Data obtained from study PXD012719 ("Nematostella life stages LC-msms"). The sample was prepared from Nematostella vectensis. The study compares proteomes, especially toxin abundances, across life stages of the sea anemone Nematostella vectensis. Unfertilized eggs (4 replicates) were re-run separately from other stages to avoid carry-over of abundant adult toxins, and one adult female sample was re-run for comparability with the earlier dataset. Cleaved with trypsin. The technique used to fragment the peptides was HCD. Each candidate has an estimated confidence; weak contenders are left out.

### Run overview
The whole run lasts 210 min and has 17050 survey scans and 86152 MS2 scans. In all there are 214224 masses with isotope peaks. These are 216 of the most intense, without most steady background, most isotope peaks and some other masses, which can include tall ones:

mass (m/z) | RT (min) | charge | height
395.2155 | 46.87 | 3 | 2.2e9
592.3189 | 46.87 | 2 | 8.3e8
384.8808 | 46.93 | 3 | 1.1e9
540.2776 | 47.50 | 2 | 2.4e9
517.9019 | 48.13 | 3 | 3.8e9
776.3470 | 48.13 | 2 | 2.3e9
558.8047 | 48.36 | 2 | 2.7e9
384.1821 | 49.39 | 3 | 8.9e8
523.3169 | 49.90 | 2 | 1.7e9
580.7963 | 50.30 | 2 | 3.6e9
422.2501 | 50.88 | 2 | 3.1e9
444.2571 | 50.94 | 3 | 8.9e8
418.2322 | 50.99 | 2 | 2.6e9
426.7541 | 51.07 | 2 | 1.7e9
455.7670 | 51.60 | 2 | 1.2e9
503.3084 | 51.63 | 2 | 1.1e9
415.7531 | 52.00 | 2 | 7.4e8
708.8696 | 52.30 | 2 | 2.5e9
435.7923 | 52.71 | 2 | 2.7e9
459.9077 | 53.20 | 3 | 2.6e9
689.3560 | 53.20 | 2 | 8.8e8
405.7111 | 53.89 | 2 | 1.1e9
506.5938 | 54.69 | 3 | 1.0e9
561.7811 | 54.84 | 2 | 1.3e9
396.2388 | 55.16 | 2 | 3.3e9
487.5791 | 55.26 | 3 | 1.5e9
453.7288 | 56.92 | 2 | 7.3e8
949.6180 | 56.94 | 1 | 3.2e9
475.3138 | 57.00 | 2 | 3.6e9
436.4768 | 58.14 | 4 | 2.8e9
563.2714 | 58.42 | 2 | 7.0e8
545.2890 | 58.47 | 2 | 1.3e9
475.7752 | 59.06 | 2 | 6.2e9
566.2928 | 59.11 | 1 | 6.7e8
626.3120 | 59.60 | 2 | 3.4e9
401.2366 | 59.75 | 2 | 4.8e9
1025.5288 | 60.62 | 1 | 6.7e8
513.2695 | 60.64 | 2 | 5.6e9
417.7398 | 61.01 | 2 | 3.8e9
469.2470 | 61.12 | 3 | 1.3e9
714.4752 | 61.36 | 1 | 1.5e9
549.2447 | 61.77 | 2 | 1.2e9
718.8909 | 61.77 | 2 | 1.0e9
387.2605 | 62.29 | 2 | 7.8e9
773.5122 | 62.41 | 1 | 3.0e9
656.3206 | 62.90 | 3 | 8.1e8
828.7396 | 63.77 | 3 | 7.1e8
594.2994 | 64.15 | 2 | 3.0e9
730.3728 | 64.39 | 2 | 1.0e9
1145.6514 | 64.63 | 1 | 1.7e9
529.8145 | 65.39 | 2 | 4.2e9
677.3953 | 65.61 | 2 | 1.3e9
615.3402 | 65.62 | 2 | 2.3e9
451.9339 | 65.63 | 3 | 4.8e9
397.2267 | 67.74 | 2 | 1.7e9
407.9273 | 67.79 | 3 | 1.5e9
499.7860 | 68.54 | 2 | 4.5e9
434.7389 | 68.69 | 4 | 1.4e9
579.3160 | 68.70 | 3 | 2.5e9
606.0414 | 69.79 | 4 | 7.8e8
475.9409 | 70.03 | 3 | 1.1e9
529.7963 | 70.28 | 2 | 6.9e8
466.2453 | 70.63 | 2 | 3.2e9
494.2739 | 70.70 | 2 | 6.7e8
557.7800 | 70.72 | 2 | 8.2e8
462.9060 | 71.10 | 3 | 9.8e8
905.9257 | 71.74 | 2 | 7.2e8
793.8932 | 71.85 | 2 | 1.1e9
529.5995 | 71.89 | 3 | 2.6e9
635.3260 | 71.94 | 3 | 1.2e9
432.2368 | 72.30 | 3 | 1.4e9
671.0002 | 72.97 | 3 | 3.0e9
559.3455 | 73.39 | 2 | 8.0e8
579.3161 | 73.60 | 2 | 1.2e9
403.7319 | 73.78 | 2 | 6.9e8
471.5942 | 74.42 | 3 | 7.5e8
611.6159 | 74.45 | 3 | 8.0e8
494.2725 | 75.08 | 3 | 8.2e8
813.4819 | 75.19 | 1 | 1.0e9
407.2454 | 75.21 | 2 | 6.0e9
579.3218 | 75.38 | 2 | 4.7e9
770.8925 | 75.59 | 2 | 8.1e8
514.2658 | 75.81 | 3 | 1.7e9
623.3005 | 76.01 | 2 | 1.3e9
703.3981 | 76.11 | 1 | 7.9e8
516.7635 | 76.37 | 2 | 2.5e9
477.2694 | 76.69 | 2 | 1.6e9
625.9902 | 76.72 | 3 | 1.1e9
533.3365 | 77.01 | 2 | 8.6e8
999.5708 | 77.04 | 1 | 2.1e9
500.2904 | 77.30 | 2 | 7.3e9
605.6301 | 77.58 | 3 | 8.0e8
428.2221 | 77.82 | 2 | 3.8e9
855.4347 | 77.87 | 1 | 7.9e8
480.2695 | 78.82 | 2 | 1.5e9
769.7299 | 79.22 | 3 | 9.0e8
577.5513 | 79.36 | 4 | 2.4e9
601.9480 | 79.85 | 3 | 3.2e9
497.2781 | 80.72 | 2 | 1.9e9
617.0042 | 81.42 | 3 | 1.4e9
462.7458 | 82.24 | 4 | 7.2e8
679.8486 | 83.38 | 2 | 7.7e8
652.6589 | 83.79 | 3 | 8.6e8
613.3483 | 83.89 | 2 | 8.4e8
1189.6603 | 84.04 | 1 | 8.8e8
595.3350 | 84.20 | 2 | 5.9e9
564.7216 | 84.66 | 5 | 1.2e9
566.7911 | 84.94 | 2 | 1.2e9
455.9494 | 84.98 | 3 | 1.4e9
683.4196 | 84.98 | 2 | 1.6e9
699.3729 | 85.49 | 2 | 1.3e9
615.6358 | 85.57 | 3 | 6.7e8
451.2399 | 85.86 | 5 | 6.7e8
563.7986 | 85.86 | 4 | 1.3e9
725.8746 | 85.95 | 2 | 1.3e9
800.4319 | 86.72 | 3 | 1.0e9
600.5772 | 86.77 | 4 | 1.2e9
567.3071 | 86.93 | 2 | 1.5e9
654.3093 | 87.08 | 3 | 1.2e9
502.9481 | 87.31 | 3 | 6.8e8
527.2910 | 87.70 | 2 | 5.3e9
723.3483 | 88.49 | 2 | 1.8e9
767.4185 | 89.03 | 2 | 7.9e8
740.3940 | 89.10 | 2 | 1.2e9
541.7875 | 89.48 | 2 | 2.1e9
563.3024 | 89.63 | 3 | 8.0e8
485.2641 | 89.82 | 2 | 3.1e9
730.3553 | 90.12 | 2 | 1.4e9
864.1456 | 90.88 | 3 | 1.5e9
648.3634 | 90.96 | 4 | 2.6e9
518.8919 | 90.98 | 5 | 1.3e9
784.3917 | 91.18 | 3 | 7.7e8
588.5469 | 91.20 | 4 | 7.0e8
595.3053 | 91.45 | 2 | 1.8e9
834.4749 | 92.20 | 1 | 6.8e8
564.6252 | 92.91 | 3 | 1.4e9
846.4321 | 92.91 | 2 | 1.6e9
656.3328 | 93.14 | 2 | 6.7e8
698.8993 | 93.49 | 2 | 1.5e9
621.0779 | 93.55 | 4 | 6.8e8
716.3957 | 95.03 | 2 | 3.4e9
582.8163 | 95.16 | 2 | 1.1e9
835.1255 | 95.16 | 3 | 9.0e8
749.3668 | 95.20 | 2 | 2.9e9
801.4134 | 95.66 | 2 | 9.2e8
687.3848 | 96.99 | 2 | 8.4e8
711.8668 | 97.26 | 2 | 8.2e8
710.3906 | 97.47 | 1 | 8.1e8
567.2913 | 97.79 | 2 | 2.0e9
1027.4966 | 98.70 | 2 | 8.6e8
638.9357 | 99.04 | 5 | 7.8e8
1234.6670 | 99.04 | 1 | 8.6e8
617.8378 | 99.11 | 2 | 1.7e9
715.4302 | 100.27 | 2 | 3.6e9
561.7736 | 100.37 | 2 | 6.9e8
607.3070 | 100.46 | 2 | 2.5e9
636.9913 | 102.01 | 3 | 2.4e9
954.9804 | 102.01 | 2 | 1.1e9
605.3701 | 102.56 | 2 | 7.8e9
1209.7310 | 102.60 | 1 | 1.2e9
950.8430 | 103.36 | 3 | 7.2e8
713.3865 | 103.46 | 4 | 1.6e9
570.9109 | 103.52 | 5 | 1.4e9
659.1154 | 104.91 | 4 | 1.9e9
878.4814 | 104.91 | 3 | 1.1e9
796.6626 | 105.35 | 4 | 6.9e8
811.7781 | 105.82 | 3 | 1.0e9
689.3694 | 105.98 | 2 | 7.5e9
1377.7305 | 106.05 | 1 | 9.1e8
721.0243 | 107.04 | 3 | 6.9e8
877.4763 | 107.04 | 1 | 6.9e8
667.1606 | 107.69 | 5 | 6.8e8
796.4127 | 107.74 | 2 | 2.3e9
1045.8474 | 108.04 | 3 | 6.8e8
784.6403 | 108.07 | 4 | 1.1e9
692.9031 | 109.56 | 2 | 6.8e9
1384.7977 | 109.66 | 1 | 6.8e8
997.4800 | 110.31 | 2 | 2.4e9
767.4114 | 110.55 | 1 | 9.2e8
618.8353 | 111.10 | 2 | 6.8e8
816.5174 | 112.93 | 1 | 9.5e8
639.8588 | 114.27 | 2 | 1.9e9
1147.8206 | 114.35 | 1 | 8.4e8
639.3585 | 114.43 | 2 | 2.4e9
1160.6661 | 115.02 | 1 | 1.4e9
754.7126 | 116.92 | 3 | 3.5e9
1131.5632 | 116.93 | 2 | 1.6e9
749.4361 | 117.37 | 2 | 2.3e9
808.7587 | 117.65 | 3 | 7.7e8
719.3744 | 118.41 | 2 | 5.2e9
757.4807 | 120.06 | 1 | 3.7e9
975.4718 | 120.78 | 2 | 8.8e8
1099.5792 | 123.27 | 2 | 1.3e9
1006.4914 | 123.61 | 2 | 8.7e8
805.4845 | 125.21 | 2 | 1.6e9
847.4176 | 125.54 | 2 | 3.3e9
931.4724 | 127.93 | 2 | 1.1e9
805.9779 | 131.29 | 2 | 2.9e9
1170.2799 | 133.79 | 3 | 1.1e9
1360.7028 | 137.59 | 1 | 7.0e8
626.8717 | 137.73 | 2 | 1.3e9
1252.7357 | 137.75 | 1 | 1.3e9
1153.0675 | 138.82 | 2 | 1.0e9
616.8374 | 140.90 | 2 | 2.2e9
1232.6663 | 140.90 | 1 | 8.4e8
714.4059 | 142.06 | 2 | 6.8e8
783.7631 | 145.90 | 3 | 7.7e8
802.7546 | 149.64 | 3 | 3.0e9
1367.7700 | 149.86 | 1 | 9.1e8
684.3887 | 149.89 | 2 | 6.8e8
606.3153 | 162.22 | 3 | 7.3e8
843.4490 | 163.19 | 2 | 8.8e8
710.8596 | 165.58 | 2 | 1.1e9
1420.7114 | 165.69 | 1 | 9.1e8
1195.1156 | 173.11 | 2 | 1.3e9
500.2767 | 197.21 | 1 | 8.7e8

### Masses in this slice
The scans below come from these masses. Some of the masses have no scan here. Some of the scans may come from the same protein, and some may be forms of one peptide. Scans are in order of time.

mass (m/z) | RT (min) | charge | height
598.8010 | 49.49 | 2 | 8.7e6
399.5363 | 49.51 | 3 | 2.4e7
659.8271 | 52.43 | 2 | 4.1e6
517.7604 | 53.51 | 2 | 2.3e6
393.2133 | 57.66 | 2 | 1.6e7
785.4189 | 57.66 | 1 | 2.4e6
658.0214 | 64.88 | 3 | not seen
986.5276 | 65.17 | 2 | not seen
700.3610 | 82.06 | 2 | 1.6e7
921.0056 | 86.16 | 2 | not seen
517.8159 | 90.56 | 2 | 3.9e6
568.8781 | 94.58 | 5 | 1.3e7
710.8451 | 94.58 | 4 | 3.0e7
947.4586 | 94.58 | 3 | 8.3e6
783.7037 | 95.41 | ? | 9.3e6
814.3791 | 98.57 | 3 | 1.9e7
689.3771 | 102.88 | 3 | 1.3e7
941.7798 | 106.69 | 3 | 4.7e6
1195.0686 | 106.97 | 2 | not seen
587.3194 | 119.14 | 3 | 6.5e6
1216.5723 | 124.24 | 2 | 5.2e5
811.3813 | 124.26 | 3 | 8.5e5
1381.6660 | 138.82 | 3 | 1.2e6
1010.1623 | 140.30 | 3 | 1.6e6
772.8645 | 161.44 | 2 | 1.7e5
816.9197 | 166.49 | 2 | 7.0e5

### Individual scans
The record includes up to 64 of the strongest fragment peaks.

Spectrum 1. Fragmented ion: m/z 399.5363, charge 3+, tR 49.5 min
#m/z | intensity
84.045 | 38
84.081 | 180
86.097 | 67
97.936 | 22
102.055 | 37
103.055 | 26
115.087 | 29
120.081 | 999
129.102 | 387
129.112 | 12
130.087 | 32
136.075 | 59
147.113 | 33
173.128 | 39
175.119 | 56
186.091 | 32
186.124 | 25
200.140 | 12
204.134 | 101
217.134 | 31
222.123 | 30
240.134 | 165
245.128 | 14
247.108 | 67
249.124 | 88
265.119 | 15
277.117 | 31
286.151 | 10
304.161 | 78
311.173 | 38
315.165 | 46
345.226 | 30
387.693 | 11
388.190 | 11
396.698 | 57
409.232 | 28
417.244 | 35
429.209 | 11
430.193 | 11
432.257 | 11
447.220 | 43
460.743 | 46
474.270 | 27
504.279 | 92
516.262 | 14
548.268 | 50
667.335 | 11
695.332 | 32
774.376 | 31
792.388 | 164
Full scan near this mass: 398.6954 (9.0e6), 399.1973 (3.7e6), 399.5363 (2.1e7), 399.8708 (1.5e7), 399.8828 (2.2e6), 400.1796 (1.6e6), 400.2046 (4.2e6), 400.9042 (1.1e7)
Candidates, best first:
#1 FEKPFTNEGK (0.99)
Marked peaks: 84.05 imm E-H2O, 84.08 imm K-NH3, 102.06 imm E, 120.08 imm F, 129.10 y1-H2O, 130.09 y1-NH3, 147.11 y1, 186.12 y2-H2O, 204.13 y2, 217.13 internal-PF-CO, 245.13 internal-PF, 249.12 a2, 277.12 b2, 315.17 y3-H2O, 387.69 y7-H2O 2+, 388.19 b3-NH3, 396.70 y7 2+, 429.21 y4-H2O, 430.19 y4-NH3, 447.22 y4, 460.74 y8 2+, 474.27 internal-KPFT, 516.26 y9-H2O 2+, 548.27 y5, 695.33 y6, 774.38 y7-H2O, 792.39 y7

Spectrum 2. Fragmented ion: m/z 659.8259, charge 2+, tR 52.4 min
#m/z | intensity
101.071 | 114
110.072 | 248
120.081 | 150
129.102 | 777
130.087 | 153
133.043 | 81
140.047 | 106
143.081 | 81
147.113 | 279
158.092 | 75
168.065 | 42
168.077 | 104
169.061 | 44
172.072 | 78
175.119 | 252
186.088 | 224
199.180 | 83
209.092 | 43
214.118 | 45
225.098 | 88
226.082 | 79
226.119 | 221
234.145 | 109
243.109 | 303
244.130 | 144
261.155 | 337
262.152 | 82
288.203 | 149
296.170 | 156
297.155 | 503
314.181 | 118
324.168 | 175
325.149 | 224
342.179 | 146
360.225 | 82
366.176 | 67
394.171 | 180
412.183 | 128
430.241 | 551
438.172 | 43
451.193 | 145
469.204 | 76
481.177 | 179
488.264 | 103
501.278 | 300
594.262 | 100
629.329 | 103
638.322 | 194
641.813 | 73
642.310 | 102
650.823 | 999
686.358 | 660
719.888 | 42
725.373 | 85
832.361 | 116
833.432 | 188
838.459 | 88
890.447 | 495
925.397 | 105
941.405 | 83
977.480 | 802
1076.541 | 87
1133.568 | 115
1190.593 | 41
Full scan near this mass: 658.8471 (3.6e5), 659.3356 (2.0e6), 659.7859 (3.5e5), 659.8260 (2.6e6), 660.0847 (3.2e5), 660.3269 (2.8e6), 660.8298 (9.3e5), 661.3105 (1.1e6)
Candidates, best first:
#1 (carb)-GNEHITYTVNK (0.55)
Marked peaks: 110.07 imm H, 129.10 y1-H2O, 130.09 y1-NH3, 147.11 y1, 244.13 y2-NH3, 261.16 y2, 360.23 y3, 481.18 b4, 488.26 y8 2+, 594.26 b5, 650.82 p-H2O 2+, 725.37 y6, 838.46 y7, 941.41 b8-H2O

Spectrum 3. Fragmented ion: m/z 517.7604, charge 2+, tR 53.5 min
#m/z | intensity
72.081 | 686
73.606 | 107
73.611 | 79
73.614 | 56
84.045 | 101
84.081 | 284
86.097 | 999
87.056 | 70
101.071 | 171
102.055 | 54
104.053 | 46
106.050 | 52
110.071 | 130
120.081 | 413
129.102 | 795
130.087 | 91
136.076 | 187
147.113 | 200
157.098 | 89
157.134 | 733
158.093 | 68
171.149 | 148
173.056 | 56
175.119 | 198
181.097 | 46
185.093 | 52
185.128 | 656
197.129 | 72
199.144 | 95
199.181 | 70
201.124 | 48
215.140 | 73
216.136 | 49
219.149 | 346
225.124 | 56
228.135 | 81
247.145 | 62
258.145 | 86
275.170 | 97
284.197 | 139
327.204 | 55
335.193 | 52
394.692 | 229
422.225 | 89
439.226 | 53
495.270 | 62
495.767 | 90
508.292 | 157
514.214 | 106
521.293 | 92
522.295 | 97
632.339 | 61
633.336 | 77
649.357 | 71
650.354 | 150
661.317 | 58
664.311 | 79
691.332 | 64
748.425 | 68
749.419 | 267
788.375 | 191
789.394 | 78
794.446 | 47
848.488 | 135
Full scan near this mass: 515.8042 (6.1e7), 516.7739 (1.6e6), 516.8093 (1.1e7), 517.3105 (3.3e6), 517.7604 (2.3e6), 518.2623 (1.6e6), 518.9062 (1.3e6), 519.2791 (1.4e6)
Candidates, best first:
#1 VFPSDVDQK (0.98)
Marked peaks: 72.08 imm V, 84.05 imm Q-NH3, 84.08 imm K-NH3, 101.07 imm Q, 120.08 imm F, 129.10 y1-H2O, 130.09 y1-NH3, 147.11 y1, 219.15 a2, 247.15 b2, 258.15 y2-NH3, 275.17 y2, 394.69 y7 2+, 514.21 internal-PSDVD, 691.33 y6, 788.38 y7

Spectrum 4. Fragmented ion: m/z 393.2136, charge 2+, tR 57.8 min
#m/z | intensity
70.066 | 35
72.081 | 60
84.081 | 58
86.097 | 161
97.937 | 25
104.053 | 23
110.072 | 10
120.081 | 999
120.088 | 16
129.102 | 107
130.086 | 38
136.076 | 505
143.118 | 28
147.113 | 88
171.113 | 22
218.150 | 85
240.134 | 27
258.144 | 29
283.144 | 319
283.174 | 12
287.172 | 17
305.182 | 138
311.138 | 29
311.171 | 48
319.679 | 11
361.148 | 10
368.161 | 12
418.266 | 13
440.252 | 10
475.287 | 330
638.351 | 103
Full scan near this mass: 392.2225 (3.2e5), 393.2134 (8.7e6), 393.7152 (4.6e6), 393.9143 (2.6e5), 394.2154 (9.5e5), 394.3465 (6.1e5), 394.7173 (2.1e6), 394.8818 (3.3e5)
Candidates, best first:
#1 FYGISAK (0.99)
Marked peaks: 84.08 imm K-NH3, 86.10 imm L/I, 120.08 imm F, 129.10 y1-H2O, 130.09 y1-NH3, 136.08 imm Y, 143.12 internal-GI-CO, 147.11 y1, 171.11 internal-GI, 218.15 y2, 240.13 internal-GIS-H2O, 258.14 internal-GIS, 283.14 a2, 287.17 y3-H2O, 305.18 y3, 311.14 b2, 319.68 y6 2+, 368.16 b3, 418.27 y4, 475.29 y5, 638.35 y6

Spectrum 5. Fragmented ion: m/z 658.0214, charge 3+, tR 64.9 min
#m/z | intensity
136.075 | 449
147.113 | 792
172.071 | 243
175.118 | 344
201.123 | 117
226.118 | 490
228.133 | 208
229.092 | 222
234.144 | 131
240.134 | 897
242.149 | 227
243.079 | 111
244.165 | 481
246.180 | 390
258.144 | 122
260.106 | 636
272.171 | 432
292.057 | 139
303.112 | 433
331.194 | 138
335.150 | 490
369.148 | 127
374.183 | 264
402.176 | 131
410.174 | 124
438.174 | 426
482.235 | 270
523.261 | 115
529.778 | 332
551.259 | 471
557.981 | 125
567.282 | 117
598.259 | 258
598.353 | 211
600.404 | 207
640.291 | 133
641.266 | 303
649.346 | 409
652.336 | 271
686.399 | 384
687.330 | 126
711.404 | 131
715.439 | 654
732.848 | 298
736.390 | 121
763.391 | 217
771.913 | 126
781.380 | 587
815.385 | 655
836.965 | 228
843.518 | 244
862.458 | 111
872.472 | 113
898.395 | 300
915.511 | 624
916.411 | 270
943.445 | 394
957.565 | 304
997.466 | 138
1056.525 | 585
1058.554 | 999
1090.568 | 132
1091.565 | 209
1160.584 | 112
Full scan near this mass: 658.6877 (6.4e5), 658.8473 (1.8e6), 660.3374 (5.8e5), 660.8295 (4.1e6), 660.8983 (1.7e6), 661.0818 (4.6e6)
Candidates, best first:
#1 GNEHITYTVNKDGIAIVK (0.99)
Marked peaks: 136.08 imm Y, 147.11 y1, 172.07 b2, 242.15 internal-GIA, 246.18 y2, 410.17 a4, 438.17 b4, 523.26 a5, 551.26 b5, 557.98 y15 3+, 600.40 y6, 652.34 p-NH3 3+, 711.40 y13 2+, 715.44 y7, 843.52 y8, 898.40 b8-H2O, 916.41 b8, 957.57 y9, 997.47 b9-H2O

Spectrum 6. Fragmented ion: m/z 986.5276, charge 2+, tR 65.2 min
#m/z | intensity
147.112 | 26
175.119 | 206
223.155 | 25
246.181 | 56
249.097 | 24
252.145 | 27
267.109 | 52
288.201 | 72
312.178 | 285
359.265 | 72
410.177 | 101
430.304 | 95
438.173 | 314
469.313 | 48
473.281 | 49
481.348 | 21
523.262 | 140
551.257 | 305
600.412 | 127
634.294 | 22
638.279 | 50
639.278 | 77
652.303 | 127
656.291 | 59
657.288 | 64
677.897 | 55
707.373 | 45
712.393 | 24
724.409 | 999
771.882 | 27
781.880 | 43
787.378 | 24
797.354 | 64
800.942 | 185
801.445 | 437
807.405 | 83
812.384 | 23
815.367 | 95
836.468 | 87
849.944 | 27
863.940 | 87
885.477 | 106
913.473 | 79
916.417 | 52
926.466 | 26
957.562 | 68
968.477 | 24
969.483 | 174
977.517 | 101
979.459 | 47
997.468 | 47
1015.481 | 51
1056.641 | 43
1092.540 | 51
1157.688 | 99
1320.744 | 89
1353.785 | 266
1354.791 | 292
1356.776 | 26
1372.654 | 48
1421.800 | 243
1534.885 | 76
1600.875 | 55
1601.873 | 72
The same neutral mass as scan 5, at another charge and at about the same time. The peaks in common include scan 5's b4, b5, b8, y1, y2, y6 and y9.
Candidates, best first:
#1 GNEHITYTVNKDGIAIVK (0.99)
Marked peaks: 147.11 y1, 246.18 y2, 359.27 y3, 410.18 a4, 430.30 y4, 438.17 b4, 523.26 a5, 551.26 b5, 600.41 y6, 634.29 b6-H2O, 652.30 b6, 771.88 b14 2+, 787.38 a7, 797.35 b7-H2O, 807.41 b15 2+, 815.37 b7, 836.47 y15 2+, 863.94 b16 2+, 913.47 b17 2+, 916.42 b8, 957.56 y9, 977.52 p-H2O 2+, 997.47 b9-H2O, 1015.48 b9, 1056.64 y10, 1157.69 y11, 1320.74 y12, 1372.65 b12, 1421.80 y13, 1534.89 y14

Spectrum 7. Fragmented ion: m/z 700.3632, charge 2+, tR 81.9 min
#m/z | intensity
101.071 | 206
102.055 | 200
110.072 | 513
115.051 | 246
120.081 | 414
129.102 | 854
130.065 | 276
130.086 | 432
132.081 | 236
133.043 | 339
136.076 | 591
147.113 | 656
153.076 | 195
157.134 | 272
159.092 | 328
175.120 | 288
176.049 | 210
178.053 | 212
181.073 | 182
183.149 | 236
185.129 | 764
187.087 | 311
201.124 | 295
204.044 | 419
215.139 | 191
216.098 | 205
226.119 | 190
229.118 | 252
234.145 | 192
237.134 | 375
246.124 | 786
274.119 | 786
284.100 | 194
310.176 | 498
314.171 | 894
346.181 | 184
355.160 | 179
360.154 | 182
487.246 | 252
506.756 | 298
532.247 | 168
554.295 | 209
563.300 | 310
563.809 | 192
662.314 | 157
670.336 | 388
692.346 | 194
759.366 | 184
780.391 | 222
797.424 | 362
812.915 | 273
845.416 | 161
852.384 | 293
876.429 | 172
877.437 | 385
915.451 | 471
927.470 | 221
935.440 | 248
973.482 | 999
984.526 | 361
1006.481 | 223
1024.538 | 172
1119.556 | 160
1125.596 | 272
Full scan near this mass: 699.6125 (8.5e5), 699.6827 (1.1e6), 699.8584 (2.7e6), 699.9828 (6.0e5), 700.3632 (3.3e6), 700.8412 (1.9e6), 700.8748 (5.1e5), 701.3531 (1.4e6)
Candidates, best first:
#1 SWTNIKDIMYK as its M+1 isotope (0.99)
Marked peaks: 129.10 y1-H2O, 130.09 y1-NH3, 136.08 imm Y, 147.11 y1, 159.09 imm W, 246.12 a2, 274.12 b2, 310.18 y2, 554.30 y4, 563.30 y9 2+, 780.39 y6-NH3, 797.42 y6, 845.42 b7, 1024.54 y8, 1125.60 y9

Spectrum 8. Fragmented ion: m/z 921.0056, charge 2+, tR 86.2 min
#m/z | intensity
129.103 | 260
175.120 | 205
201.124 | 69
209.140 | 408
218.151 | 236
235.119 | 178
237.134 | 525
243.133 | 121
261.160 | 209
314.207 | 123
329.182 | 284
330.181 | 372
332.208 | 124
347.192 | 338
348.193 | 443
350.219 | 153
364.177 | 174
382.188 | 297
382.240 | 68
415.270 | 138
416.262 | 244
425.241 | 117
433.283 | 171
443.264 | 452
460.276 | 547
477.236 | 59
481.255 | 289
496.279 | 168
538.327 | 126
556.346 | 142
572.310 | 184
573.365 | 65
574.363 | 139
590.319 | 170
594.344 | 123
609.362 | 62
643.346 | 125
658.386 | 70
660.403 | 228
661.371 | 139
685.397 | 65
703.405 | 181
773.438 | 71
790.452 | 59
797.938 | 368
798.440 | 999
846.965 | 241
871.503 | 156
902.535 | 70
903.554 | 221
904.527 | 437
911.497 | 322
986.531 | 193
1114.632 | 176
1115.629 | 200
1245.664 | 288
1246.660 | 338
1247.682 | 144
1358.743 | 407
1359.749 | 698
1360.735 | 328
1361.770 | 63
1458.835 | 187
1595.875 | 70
Candidates, best first:
#1 FPHVIMKDNVIEGLAR as its M+2 isotope (0.99)
Marked peaks: 175.12 y1, 350.22 internal-HVI, 364.18 b3-H2O, 382.19 b3, 416.26 y4, 481.26 b4, 594.34 b5, 658.39 y6, 797.94 y14 2+, 798.44 y14 2+ 13C, 871.50 y8, 911.50 p-NH3 2+, 986.53 y9, 1114.63 y10, 1115.63 y10 13C, 1245.66 y11, 1246.66 y11 13C, 1358.74 y12, 1359.75 y12 13C

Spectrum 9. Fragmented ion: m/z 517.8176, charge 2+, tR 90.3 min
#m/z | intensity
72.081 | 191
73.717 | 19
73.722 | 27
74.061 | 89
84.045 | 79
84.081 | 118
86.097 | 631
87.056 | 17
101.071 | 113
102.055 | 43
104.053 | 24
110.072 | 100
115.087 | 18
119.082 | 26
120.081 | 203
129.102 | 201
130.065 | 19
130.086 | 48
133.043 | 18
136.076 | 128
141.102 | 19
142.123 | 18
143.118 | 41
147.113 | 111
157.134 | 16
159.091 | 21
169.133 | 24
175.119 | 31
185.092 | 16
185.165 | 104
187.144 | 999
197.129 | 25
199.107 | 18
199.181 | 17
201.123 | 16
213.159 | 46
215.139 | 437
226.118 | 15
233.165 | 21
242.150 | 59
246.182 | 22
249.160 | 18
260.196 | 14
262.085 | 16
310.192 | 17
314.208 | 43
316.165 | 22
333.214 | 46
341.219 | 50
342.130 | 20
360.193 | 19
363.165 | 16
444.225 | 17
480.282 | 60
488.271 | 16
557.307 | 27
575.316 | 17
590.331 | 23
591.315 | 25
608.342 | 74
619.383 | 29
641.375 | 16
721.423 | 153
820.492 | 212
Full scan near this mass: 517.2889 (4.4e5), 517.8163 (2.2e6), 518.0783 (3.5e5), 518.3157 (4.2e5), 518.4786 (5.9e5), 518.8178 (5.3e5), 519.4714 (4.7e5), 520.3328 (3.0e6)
Candidates, best first:
#1 TLVIQFSVK (0.99)
Marked peaks: 72.08 imm V, 74.06 a1, 84.05 imm Q-NH3, 84.08 imm K-NH3, 86.10 imm L/I, 101.07 imm Q, 120.08 imm F, 129.10 y1-H2O, 130.09 y1-NH3, 147.11 y1, 185.17 internal-LV-CO, 187.14 a2, 197.13 b2-H2O, 213.16 internal-LV, 215.14 b2, 242.15 internal-IQ, 246.18 y2, 314.21 b3, 333.21 y3, 341.22 internal-VIQ, 363.17 internal-QFS, 480.28 y4, 590.33 y5-H2O, 591.32 y5-NH3, 608.34 y5, 721.42 y6, 820.49 y7

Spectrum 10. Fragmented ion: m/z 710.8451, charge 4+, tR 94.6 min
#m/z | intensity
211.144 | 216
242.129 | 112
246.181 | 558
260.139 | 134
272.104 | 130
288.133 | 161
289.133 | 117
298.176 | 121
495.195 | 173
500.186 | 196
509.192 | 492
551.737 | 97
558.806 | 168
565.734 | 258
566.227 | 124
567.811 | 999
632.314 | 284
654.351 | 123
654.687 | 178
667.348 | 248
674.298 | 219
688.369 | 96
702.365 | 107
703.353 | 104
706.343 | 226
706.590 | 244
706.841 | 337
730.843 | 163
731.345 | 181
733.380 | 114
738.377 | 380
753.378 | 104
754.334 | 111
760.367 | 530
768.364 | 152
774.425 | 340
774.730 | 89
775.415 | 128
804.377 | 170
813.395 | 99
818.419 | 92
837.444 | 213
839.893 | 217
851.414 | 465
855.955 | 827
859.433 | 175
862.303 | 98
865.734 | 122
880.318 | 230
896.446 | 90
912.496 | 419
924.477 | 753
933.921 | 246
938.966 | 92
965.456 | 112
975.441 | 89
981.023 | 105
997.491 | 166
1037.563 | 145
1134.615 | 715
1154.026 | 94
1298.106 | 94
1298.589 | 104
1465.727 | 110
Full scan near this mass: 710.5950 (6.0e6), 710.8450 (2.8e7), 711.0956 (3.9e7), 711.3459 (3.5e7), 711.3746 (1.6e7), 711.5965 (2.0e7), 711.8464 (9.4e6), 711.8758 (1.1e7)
Candidates, best first:
#1 C(cam)KDDEMTHLYTLIVRPDNTYEVK (0.99)
Marked peaks: 246.18 y2, 272.10 b2-NH3, 289.13 b2, 500.19 b8-H2O 2+, 509.19 b8 2+, 565.73 b9 2+, 654.35 y16 3+, 654.69 y16 3+ 13C, 706.34 p-H2O 4+, 706.59 p-NH3 4+, 706.84 p-NH3 4+ 13C, 753.38 y6, 754.33 b12 2+, 768.36 b19 3+, 774.43 y13 2+, 774.73 y19 3+, 851.41 y21 3+, 855.96 y14 2+, 862.30 b7-H2O, 865.73 b21 3+, 880.32 b7, 912.50 y15 2+, 965.46 y8, 981.02 y16 2+, 1298.11 b21 2+

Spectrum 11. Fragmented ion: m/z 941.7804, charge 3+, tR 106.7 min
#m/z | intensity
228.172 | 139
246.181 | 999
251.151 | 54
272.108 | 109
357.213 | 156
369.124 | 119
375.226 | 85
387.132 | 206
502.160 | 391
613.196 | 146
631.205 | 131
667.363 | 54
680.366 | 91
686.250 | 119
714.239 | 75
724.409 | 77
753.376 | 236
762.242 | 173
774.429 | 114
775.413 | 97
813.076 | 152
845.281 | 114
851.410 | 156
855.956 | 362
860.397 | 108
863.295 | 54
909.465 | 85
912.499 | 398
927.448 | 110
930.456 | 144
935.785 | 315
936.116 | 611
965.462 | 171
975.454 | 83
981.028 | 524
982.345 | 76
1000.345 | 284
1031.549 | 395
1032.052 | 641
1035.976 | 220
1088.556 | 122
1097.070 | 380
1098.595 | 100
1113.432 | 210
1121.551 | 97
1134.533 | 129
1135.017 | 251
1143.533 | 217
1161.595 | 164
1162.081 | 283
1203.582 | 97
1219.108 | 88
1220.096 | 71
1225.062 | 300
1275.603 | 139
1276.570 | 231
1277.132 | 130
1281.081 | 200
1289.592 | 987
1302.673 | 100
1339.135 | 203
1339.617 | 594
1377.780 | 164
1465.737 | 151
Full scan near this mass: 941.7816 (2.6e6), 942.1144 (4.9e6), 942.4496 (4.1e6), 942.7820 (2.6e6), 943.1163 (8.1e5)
Compared with scan 10, the neutral mass is about 17.03 Da lighter. The peaks in common include that scan's y2, y6, y8, y13 2+, y14 2+, y15 2+ and y16 2+. Shifted by that mass, divided by the ion's charge: that scan's b2 to 272.11, b7 to 863.30, b21 2+ to 1289.59.
Candidates, best first:
#1 C(pyrocam)KDDEMTHLYTLIVRPDNTYEVK (0.75)
Marked peaks: 228.17 y2-H2O, 246.18 y2, 251.15 internal-HL, 272.11 b2, 357.21 y3-H2O, 369.12 b3-H2O, 375.23 y3, 387.13 b3, 502.16 b4, 613.20 b5-H2O, 631.21 b5, 667.36 y11 2+, 753.38 y6, 762.24 b6, 774.43 y13 2+, 813.08 y20 3+, 845.28 b7-H2O, 855.96 y14 2+, 863.30 b7, 912.50 y15 2+, 935.79 p-H2O 3+, 936.12 p-NH3 3+, 965.46 y8, 981.03 y16 2+, 982.35 b8-H2O, 1000.35 b8, 1031.55 y17 2+, 1032.05 y17 2+ 13C, 1035.98 b17 2+, 1088.56 y18-NH3 2+, 1097.07 y18 2+, 1113.43 b9, 1121.55 y9, 1134.53 b19-H2O 2+, 1135.02 b19-NH3 2+, 1143.53 b19 2+, 1161.60 y19 2+, 1203.58 y10-NH3, 1219.11 y20 2+, 1225.06 b20 2+, 1281.08 b21-NH3 2+, 1289.59 b21 2+, 1339.14 b22 2+

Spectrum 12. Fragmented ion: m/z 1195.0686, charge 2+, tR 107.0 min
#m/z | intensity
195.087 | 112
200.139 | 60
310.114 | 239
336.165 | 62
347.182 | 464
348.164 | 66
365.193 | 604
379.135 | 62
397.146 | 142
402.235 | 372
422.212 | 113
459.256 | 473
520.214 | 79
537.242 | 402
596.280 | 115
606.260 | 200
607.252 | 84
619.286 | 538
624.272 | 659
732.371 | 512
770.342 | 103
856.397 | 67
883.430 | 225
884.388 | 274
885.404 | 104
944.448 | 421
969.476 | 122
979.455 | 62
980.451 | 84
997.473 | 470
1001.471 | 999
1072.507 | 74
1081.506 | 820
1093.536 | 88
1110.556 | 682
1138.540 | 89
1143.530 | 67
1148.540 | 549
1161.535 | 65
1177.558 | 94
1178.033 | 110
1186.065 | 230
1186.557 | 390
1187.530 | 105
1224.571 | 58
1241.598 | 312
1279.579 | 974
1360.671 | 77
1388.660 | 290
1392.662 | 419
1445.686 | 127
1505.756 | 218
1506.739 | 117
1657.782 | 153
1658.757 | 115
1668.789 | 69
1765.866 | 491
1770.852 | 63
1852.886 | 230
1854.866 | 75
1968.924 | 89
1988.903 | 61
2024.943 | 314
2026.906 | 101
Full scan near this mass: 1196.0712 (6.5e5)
Candidates, best first:
#1 NLHGDSPYLIMFGPDIC(cam)GPGTK (0.99)
Marked peaks: 195.09 internal-HG, 200.14 a2, 310.11 internal-HGD, 347.18 b3-H2O, 348.16 b3-NH3, 365.19 b3, 397.15 internal-HGDS, 402.24 y4, 422.21 b4, 459.26 y5, 520.21 b5-NH3, 537.24 b5, 596.28 a6, 606.26 b6-H2O, 607.25 b6-NH3, 619.29 y6, 624.27 b6, 732.37 y7, 856.40 a8, 883.43 y16 2+, 884.39 b8, 944.45 y9, 969.48 a9, 979.46 b9-H2O, 980.45 b9-NH3, 997.47 b9, 1001.47 y10, 1072.51 y20-H2O 2+, 1081.51 y20 2+, 1093.54 b10-NH3, 1110.56 b10, 1148.54 y11, 1186.07 p-H2O 2+, 1186.56 p-NH3 2+, 1224.57 b11-NH3, 1241.60 b11, 1279.58 y12, 1360.67 a12, 1388.66 b12, 1392.66 y13, 1445.69 b13, 1505.76 y14, 1765.87 y16, 1770.85 b16, 1852.89 y17, 2024.94 y19

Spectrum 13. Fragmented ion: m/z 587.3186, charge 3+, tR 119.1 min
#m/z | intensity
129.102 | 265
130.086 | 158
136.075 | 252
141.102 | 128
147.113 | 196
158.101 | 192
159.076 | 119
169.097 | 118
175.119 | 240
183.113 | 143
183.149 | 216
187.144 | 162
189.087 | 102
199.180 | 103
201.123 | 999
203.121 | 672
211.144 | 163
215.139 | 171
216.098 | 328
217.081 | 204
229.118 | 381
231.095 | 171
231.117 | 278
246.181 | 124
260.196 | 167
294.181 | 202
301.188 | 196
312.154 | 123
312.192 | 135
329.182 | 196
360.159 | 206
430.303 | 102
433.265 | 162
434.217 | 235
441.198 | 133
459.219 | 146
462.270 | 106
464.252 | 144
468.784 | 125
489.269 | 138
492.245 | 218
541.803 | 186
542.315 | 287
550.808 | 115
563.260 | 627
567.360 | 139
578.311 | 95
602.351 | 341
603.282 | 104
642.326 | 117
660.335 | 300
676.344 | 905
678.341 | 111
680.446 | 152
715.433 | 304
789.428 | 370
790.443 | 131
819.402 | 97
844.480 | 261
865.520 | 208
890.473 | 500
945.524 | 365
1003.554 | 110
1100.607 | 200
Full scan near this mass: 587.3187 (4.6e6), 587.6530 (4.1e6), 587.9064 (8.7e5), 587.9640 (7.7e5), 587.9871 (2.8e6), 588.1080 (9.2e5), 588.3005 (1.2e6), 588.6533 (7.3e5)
Candidates, best first:
#1 TGGLYPAPLTIIEC(cam)VR (0.99)
Marked peaks: 136.08 imm Y, 159.08 b2, 175.12 y1, 216.10 b3, 294.18 internal-PLT-H2O, 301.19 a4, 312.19 internal-PLT, 329.18 b4, 434.22 y3, 464.25 a5, 492.25 b5, 541.80 y9-H2O 2+, 550.81 y9 2+, 563.26 y4, 642.33 b7-H2O, 660.34 b7, 676.34 y5, 789.43 y6, 890.47 y7, 1003.55 y8, 1100.61 y9
Likely interfering peptide: MVEVLAEEAHVVTPMSEFAGQIHAIVK [z=5] - 147.11 y1, 231.12 b2, 246.18 y2, 360.16 b3, 430.30 y4, 567.36 y5, 680.45 y6, 865.52 y8

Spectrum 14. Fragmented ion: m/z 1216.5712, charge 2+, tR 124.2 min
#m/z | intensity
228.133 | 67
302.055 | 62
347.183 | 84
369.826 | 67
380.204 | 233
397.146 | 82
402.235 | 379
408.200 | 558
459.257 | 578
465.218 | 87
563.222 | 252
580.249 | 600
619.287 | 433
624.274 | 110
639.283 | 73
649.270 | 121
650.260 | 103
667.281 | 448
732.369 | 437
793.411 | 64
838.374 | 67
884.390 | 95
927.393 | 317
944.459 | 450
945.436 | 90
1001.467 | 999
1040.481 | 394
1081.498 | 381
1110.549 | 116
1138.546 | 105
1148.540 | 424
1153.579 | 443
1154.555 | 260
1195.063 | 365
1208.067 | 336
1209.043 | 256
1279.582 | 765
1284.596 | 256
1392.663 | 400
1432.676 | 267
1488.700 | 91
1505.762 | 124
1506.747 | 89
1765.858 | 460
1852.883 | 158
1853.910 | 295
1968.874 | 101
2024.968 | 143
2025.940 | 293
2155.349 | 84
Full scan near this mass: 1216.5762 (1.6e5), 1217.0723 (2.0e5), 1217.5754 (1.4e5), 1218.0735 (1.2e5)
Relative to scan 12, this peptide measures about 43.01 Da heavier. The peaks in common include that scan's y11, y12, y13, y14, y16, y17, y19 and y20 2+. Shifted by that mass: scan 12's b3 to 408.20, b4 to 465.22, b5 to 580.25, b6 to 667.28, b8 to 927.39.
Candidates, best first:
#1 (carb)-NLHGDSPYLIMFGPDIC(cam)GPGTK (0.85)
Marked peaks: 380.20 a3, 397.15 internal-HGDS, 402.24 y4, 408.20 b3, 459.26 y5, 465.22 b4, 563.22 b5-NH3, 580.25 b5, 619.29 y6, 639.28 a6, 649.27 b6-H2O, 650.26 b6-NH3, 667.28 b6, 732.37 y7, 927.39 b8, 944.46 y9, 1001.47 y10, 1040.48 b9, 1081.50 y20 2+, 1148.54 y11, 1153.58 b10, 1208.07 p-NH3 2+, 1279.58 y12, 1284.60 b11, 1392.66 y13, 1488.70 b13, 1505.76 y14, 1765.86 y16, 1852.88 y17, 2024.97 y19

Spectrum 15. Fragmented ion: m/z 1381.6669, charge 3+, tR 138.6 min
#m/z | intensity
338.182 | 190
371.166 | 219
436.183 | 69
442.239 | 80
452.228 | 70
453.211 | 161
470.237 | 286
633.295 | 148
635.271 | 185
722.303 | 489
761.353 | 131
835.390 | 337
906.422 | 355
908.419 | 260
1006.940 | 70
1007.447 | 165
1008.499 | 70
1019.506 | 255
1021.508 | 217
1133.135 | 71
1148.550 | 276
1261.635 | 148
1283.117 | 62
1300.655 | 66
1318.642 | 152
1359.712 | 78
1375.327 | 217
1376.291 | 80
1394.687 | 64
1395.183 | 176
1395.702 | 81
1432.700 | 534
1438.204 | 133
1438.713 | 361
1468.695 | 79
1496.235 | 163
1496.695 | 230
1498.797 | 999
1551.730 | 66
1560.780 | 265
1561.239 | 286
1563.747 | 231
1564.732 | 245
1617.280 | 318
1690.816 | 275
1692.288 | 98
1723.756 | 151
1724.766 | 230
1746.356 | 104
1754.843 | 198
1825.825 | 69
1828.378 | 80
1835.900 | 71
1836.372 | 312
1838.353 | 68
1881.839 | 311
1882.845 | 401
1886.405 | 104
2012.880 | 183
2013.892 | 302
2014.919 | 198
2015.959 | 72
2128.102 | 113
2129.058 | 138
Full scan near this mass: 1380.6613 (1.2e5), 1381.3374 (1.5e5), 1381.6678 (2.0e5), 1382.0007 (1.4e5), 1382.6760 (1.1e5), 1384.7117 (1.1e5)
Candidates, best first:
#1 GGQQVYQFLEDSPKPVVAAIMGTC(cam)MGGGLELALSC(cam)HYR as its M+3 isotope (0.99)
Marked peaks: 338.18 y2, 371.17 b4, 442.24 a5, 452.23 b5-H2O, 453.21 b5-NH3, 470.24 b5, 633.30 b6, 635.27 y4, 722.30 y5, 761.35 b7, 835.39 y6, 906.42 y7, 908.42 b8, 1006.94 y18 2+, 1007.45 y18 2+ 13C, 1019.51 y8, 1021.51 b9, 1148.55 y9, 1261.64 y10, 1300.66 y11-H2O, 1318.64 y11, 1394.69 y26 2+, 1395.18 y26 2+ 13C, 1432.70 y13, 1438.20 y27 2+, 1438.71 y27 2+ 13C, 1551.73 y29-NH3 2+, 1561.24 b30 2+, 1563.75 y14, 1723.76 y15, 1724.77 y15 13C, 1881.84 y17, 1882.85 y17 13C, 2012.88 y18, 2013.89 y18 13C, 2128.10 b20

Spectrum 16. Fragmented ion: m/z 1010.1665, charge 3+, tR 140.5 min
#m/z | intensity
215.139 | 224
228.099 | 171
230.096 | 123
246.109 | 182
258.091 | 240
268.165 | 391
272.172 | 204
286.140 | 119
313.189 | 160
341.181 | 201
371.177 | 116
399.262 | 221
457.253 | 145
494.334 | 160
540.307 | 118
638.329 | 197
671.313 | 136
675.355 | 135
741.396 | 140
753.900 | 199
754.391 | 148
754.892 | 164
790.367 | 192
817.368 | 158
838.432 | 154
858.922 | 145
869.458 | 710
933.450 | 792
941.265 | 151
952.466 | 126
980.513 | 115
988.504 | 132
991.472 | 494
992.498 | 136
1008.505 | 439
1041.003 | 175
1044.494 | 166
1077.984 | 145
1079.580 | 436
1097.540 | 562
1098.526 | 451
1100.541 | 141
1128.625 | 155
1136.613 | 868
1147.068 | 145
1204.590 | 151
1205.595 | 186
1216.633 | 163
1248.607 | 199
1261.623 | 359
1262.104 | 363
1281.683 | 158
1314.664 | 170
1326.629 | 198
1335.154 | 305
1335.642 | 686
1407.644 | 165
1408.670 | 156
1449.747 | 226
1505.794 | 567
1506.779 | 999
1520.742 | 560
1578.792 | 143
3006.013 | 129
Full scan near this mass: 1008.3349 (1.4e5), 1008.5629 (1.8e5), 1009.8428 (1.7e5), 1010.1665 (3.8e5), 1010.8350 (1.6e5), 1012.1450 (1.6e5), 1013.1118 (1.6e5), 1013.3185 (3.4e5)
Candidates, best first:
#1 SGTIFDN(deam)VLVTDSVEHAEQFAKETFDK (0.80)
#2 SGTIFDNVLVTDSVEHAEQFAKETFDK as its M+1 isotope (0.05)
Deamidation and a 13C precursor both add about 1 Da.
Marked peaks, assuming the first: 228.10 b3-H2O, 246.11 b3, 341.18 b4-H2O, 790.37 y13 2+, 817.37 b8-H2O, 838.43 y7, 991.47 y17 2+, 1041.00 y18 2+, 1097.54 y19 2+, 1147.07 y20 2+, 1204.59 y21 2+, 1262.10 y22 2+, 1326.63 y23-H2O 2+, 1335.64 y23 2+

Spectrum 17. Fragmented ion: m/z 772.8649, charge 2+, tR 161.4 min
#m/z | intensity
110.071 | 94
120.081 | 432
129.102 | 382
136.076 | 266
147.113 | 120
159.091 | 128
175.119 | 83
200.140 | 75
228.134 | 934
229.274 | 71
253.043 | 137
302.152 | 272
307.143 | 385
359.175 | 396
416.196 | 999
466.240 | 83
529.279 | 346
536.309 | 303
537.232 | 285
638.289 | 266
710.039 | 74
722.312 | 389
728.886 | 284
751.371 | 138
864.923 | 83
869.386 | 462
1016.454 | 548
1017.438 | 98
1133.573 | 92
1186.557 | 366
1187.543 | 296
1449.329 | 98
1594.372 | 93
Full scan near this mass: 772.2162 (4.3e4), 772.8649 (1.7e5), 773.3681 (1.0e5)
Candidates, best first:
#1 (carb)-ALMGLFFGQTEC(cam)K (0.90)
Marked peaks: 120.08 imm F, 129.10 y1-H2O, 147.11 y1, 200.14 a2, 228.13 b2, 302.15 internal-LMG, 307.14 y2, 359.18 b3, 416.20 b4, 529.28 b5, 537.23 y4, 722.31 y6, 869.39 y7, 1016.45 y8, 1186.56 y10

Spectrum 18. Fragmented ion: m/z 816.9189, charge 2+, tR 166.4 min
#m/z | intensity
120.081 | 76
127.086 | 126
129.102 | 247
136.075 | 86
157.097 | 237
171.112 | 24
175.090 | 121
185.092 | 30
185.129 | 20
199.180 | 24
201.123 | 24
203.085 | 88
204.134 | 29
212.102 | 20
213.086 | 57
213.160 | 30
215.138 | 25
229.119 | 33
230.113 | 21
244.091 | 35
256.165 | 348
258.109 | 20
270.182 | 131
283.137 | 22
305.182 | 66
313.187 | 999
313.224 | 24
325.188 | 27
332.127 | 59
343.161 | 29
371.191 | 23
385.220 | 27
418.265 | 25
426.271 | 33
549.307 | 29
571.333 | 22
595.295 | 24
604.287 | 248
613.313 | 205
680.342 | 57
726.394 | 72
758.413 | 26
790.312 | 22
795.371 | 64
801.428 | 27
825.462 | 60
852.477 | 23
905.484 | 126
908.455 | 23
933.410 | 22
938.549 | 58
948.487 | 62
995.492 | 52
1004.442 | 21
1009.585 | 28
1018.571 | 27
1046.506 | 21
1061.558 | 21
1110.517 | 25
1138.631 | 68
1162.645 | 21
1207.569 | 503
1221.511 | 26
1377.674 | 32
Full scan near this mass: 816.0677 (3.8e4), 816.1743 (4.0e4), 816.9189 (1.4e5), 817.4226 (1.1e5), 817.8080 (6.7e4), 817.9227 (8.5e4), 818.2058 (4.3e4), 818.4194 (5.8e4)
Candidates, best first:
#1 (carb)-LVGLPDSLDMMLTGK (0.90)
Marked peaks: 129.10 a1, 157.10 b1, 171.11 internal-GL, 185.09 internal-PD-CO, 201.12 internal-SL, 204.13 y2, 213.09 internal-PD, 215.14 internal-LT, 229.12 internal-LD, 256.17 b2, 270.18 internal-VGL, 305.18 y3, 313.19 b3, 418.27 y4, 426.27 b4, 549.31 y5, 604.29 y11 2+, 680.34 y6, 795.37 y7, 908.46 y8, 995.49 y9, 1110.52 y10, 1207.57 y11, 1377.67 y13

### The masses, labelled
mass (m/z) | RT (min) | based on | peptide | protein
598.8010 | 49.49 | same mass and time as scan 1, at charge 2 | FEKPFTNEGK | Calreticulin (A7RK57)
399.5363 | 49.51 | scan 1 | FEKPFTNEGK | Calreticulin (A7RK57)
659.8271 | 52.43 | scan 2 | (carb)-GNEHITYTVNK (uncertain) | enoyl-CoA hydratase (A7SF39), if the peptide is right
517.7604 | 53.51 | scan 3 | VFPSDVDQK | Calreticulin (A7RK57)
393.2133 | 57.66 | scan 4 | FYGISAK | Calreticulin (A7RK57)
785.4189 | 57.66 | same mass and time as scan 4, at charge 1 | FYGISAK | Calreticulin (A7RK57)
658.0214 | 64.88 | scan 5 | GNEHITYTVNKDGIAIVK | enoyl-CoA hydratase (A7SF39)
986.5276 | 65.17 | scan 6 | GNEHITYTVNKDGIAIVK | enoyl-CoA hydratase (A7SF39)
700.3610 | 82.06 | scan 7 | SWTNIKDIMYK as its M+1 isotope | enoyl-CoA hydratase (A7SF39)
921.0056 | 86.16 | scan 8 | FPHVIMKDNVIEGLAR as its M+2 isotope | enoyl-CoA hydratase (A7SF39)
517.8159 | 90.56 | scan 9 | TLVIQFSVK | Calreticulin (A7RK57)
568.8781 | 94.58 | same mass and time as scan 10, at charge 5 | C(cam)KDDEMTHLYTLIVRPDNTYEVK | Calreticulin (A7RK57)
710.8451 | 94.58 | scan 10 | C(cam)KDDEMTHLYTLIVRPDNTYEVK | Calreticulin (A7RK57)
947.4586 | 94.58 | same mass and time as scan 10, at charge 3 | C(cam)KDDEMTHLYTLIVRPDNTYEVK | Calreticulin (A7RK57)
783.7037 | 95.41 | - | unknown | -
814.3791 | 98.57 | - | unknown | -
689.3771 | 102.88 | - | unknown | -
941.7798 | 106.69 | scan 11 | C(pyrocam)KDDEMTHLYTLIVRPDNTYEVK (uncertain) | Calreticulin (A7RK57), if the peptide is right
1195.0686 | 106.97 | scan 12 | NLHGDSPYLIMFGPDIC(cam)GPGTK | Calreticulin (A7RK57)
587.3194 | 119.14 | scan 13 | TGGLYPAPLTIIEC(cam)VR | enoyl-CoA hydratase (A7SF39)
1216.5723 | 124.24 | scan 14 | (carb)-NLHGDSPYLIMFGPDIC(cam)GPGTK | Calreticulin (A7RK57)
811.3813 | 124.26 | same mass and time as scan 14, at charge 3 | (carb)-NLHGDSPYLIMFGPDIC(cam)GPGTK | Calreticulin (A7RK57)
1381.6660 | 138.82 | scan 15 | GGQQVYQFLEDSPKPVVAAIMGTC(cam)MGGGLELALSC(cam)HYR as its M+3 isotope | enoyl-CoA hydratase (A7SF39)
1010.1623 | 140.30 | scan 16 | SGTIFDN(deam)VLVTDSVEHAEQFAKETFDK (uncertain) | Calreticulin (A7RK57)
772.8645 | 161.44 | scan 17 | (carb)-ALMGLFFGQTEC(cam)K | enoyl-CoA hydratase (A7SF39)
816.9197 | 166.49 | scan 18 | (carb)-LVGLPDSLDMMLTGK | enoyl-CoA hydratase (A7SF39)

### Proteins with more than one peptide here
- Scans 1, 3, 4, 9, 10, 12, 14 and 16: 7 peptides of Calreticulin (NEMVEDRAFT_v1g61368, A7RK57). These scans cover residues 44-69, 83-113, 134-156 and 294-320 of its 366 residues. Scan 11 may belong here too.
- Scans 5, 6, 7, 8, 13, 15, 17 and 18: 7 peptides of enoyl-CoA hydratase (NEMVEDRAFT_v1g189124, A7SF39). These scans cover residues 44-61, 130-167, 199-213, 271-281, 305-320, 349-361 and 395-410 of its 455 residues. Scan 2 may belong here too.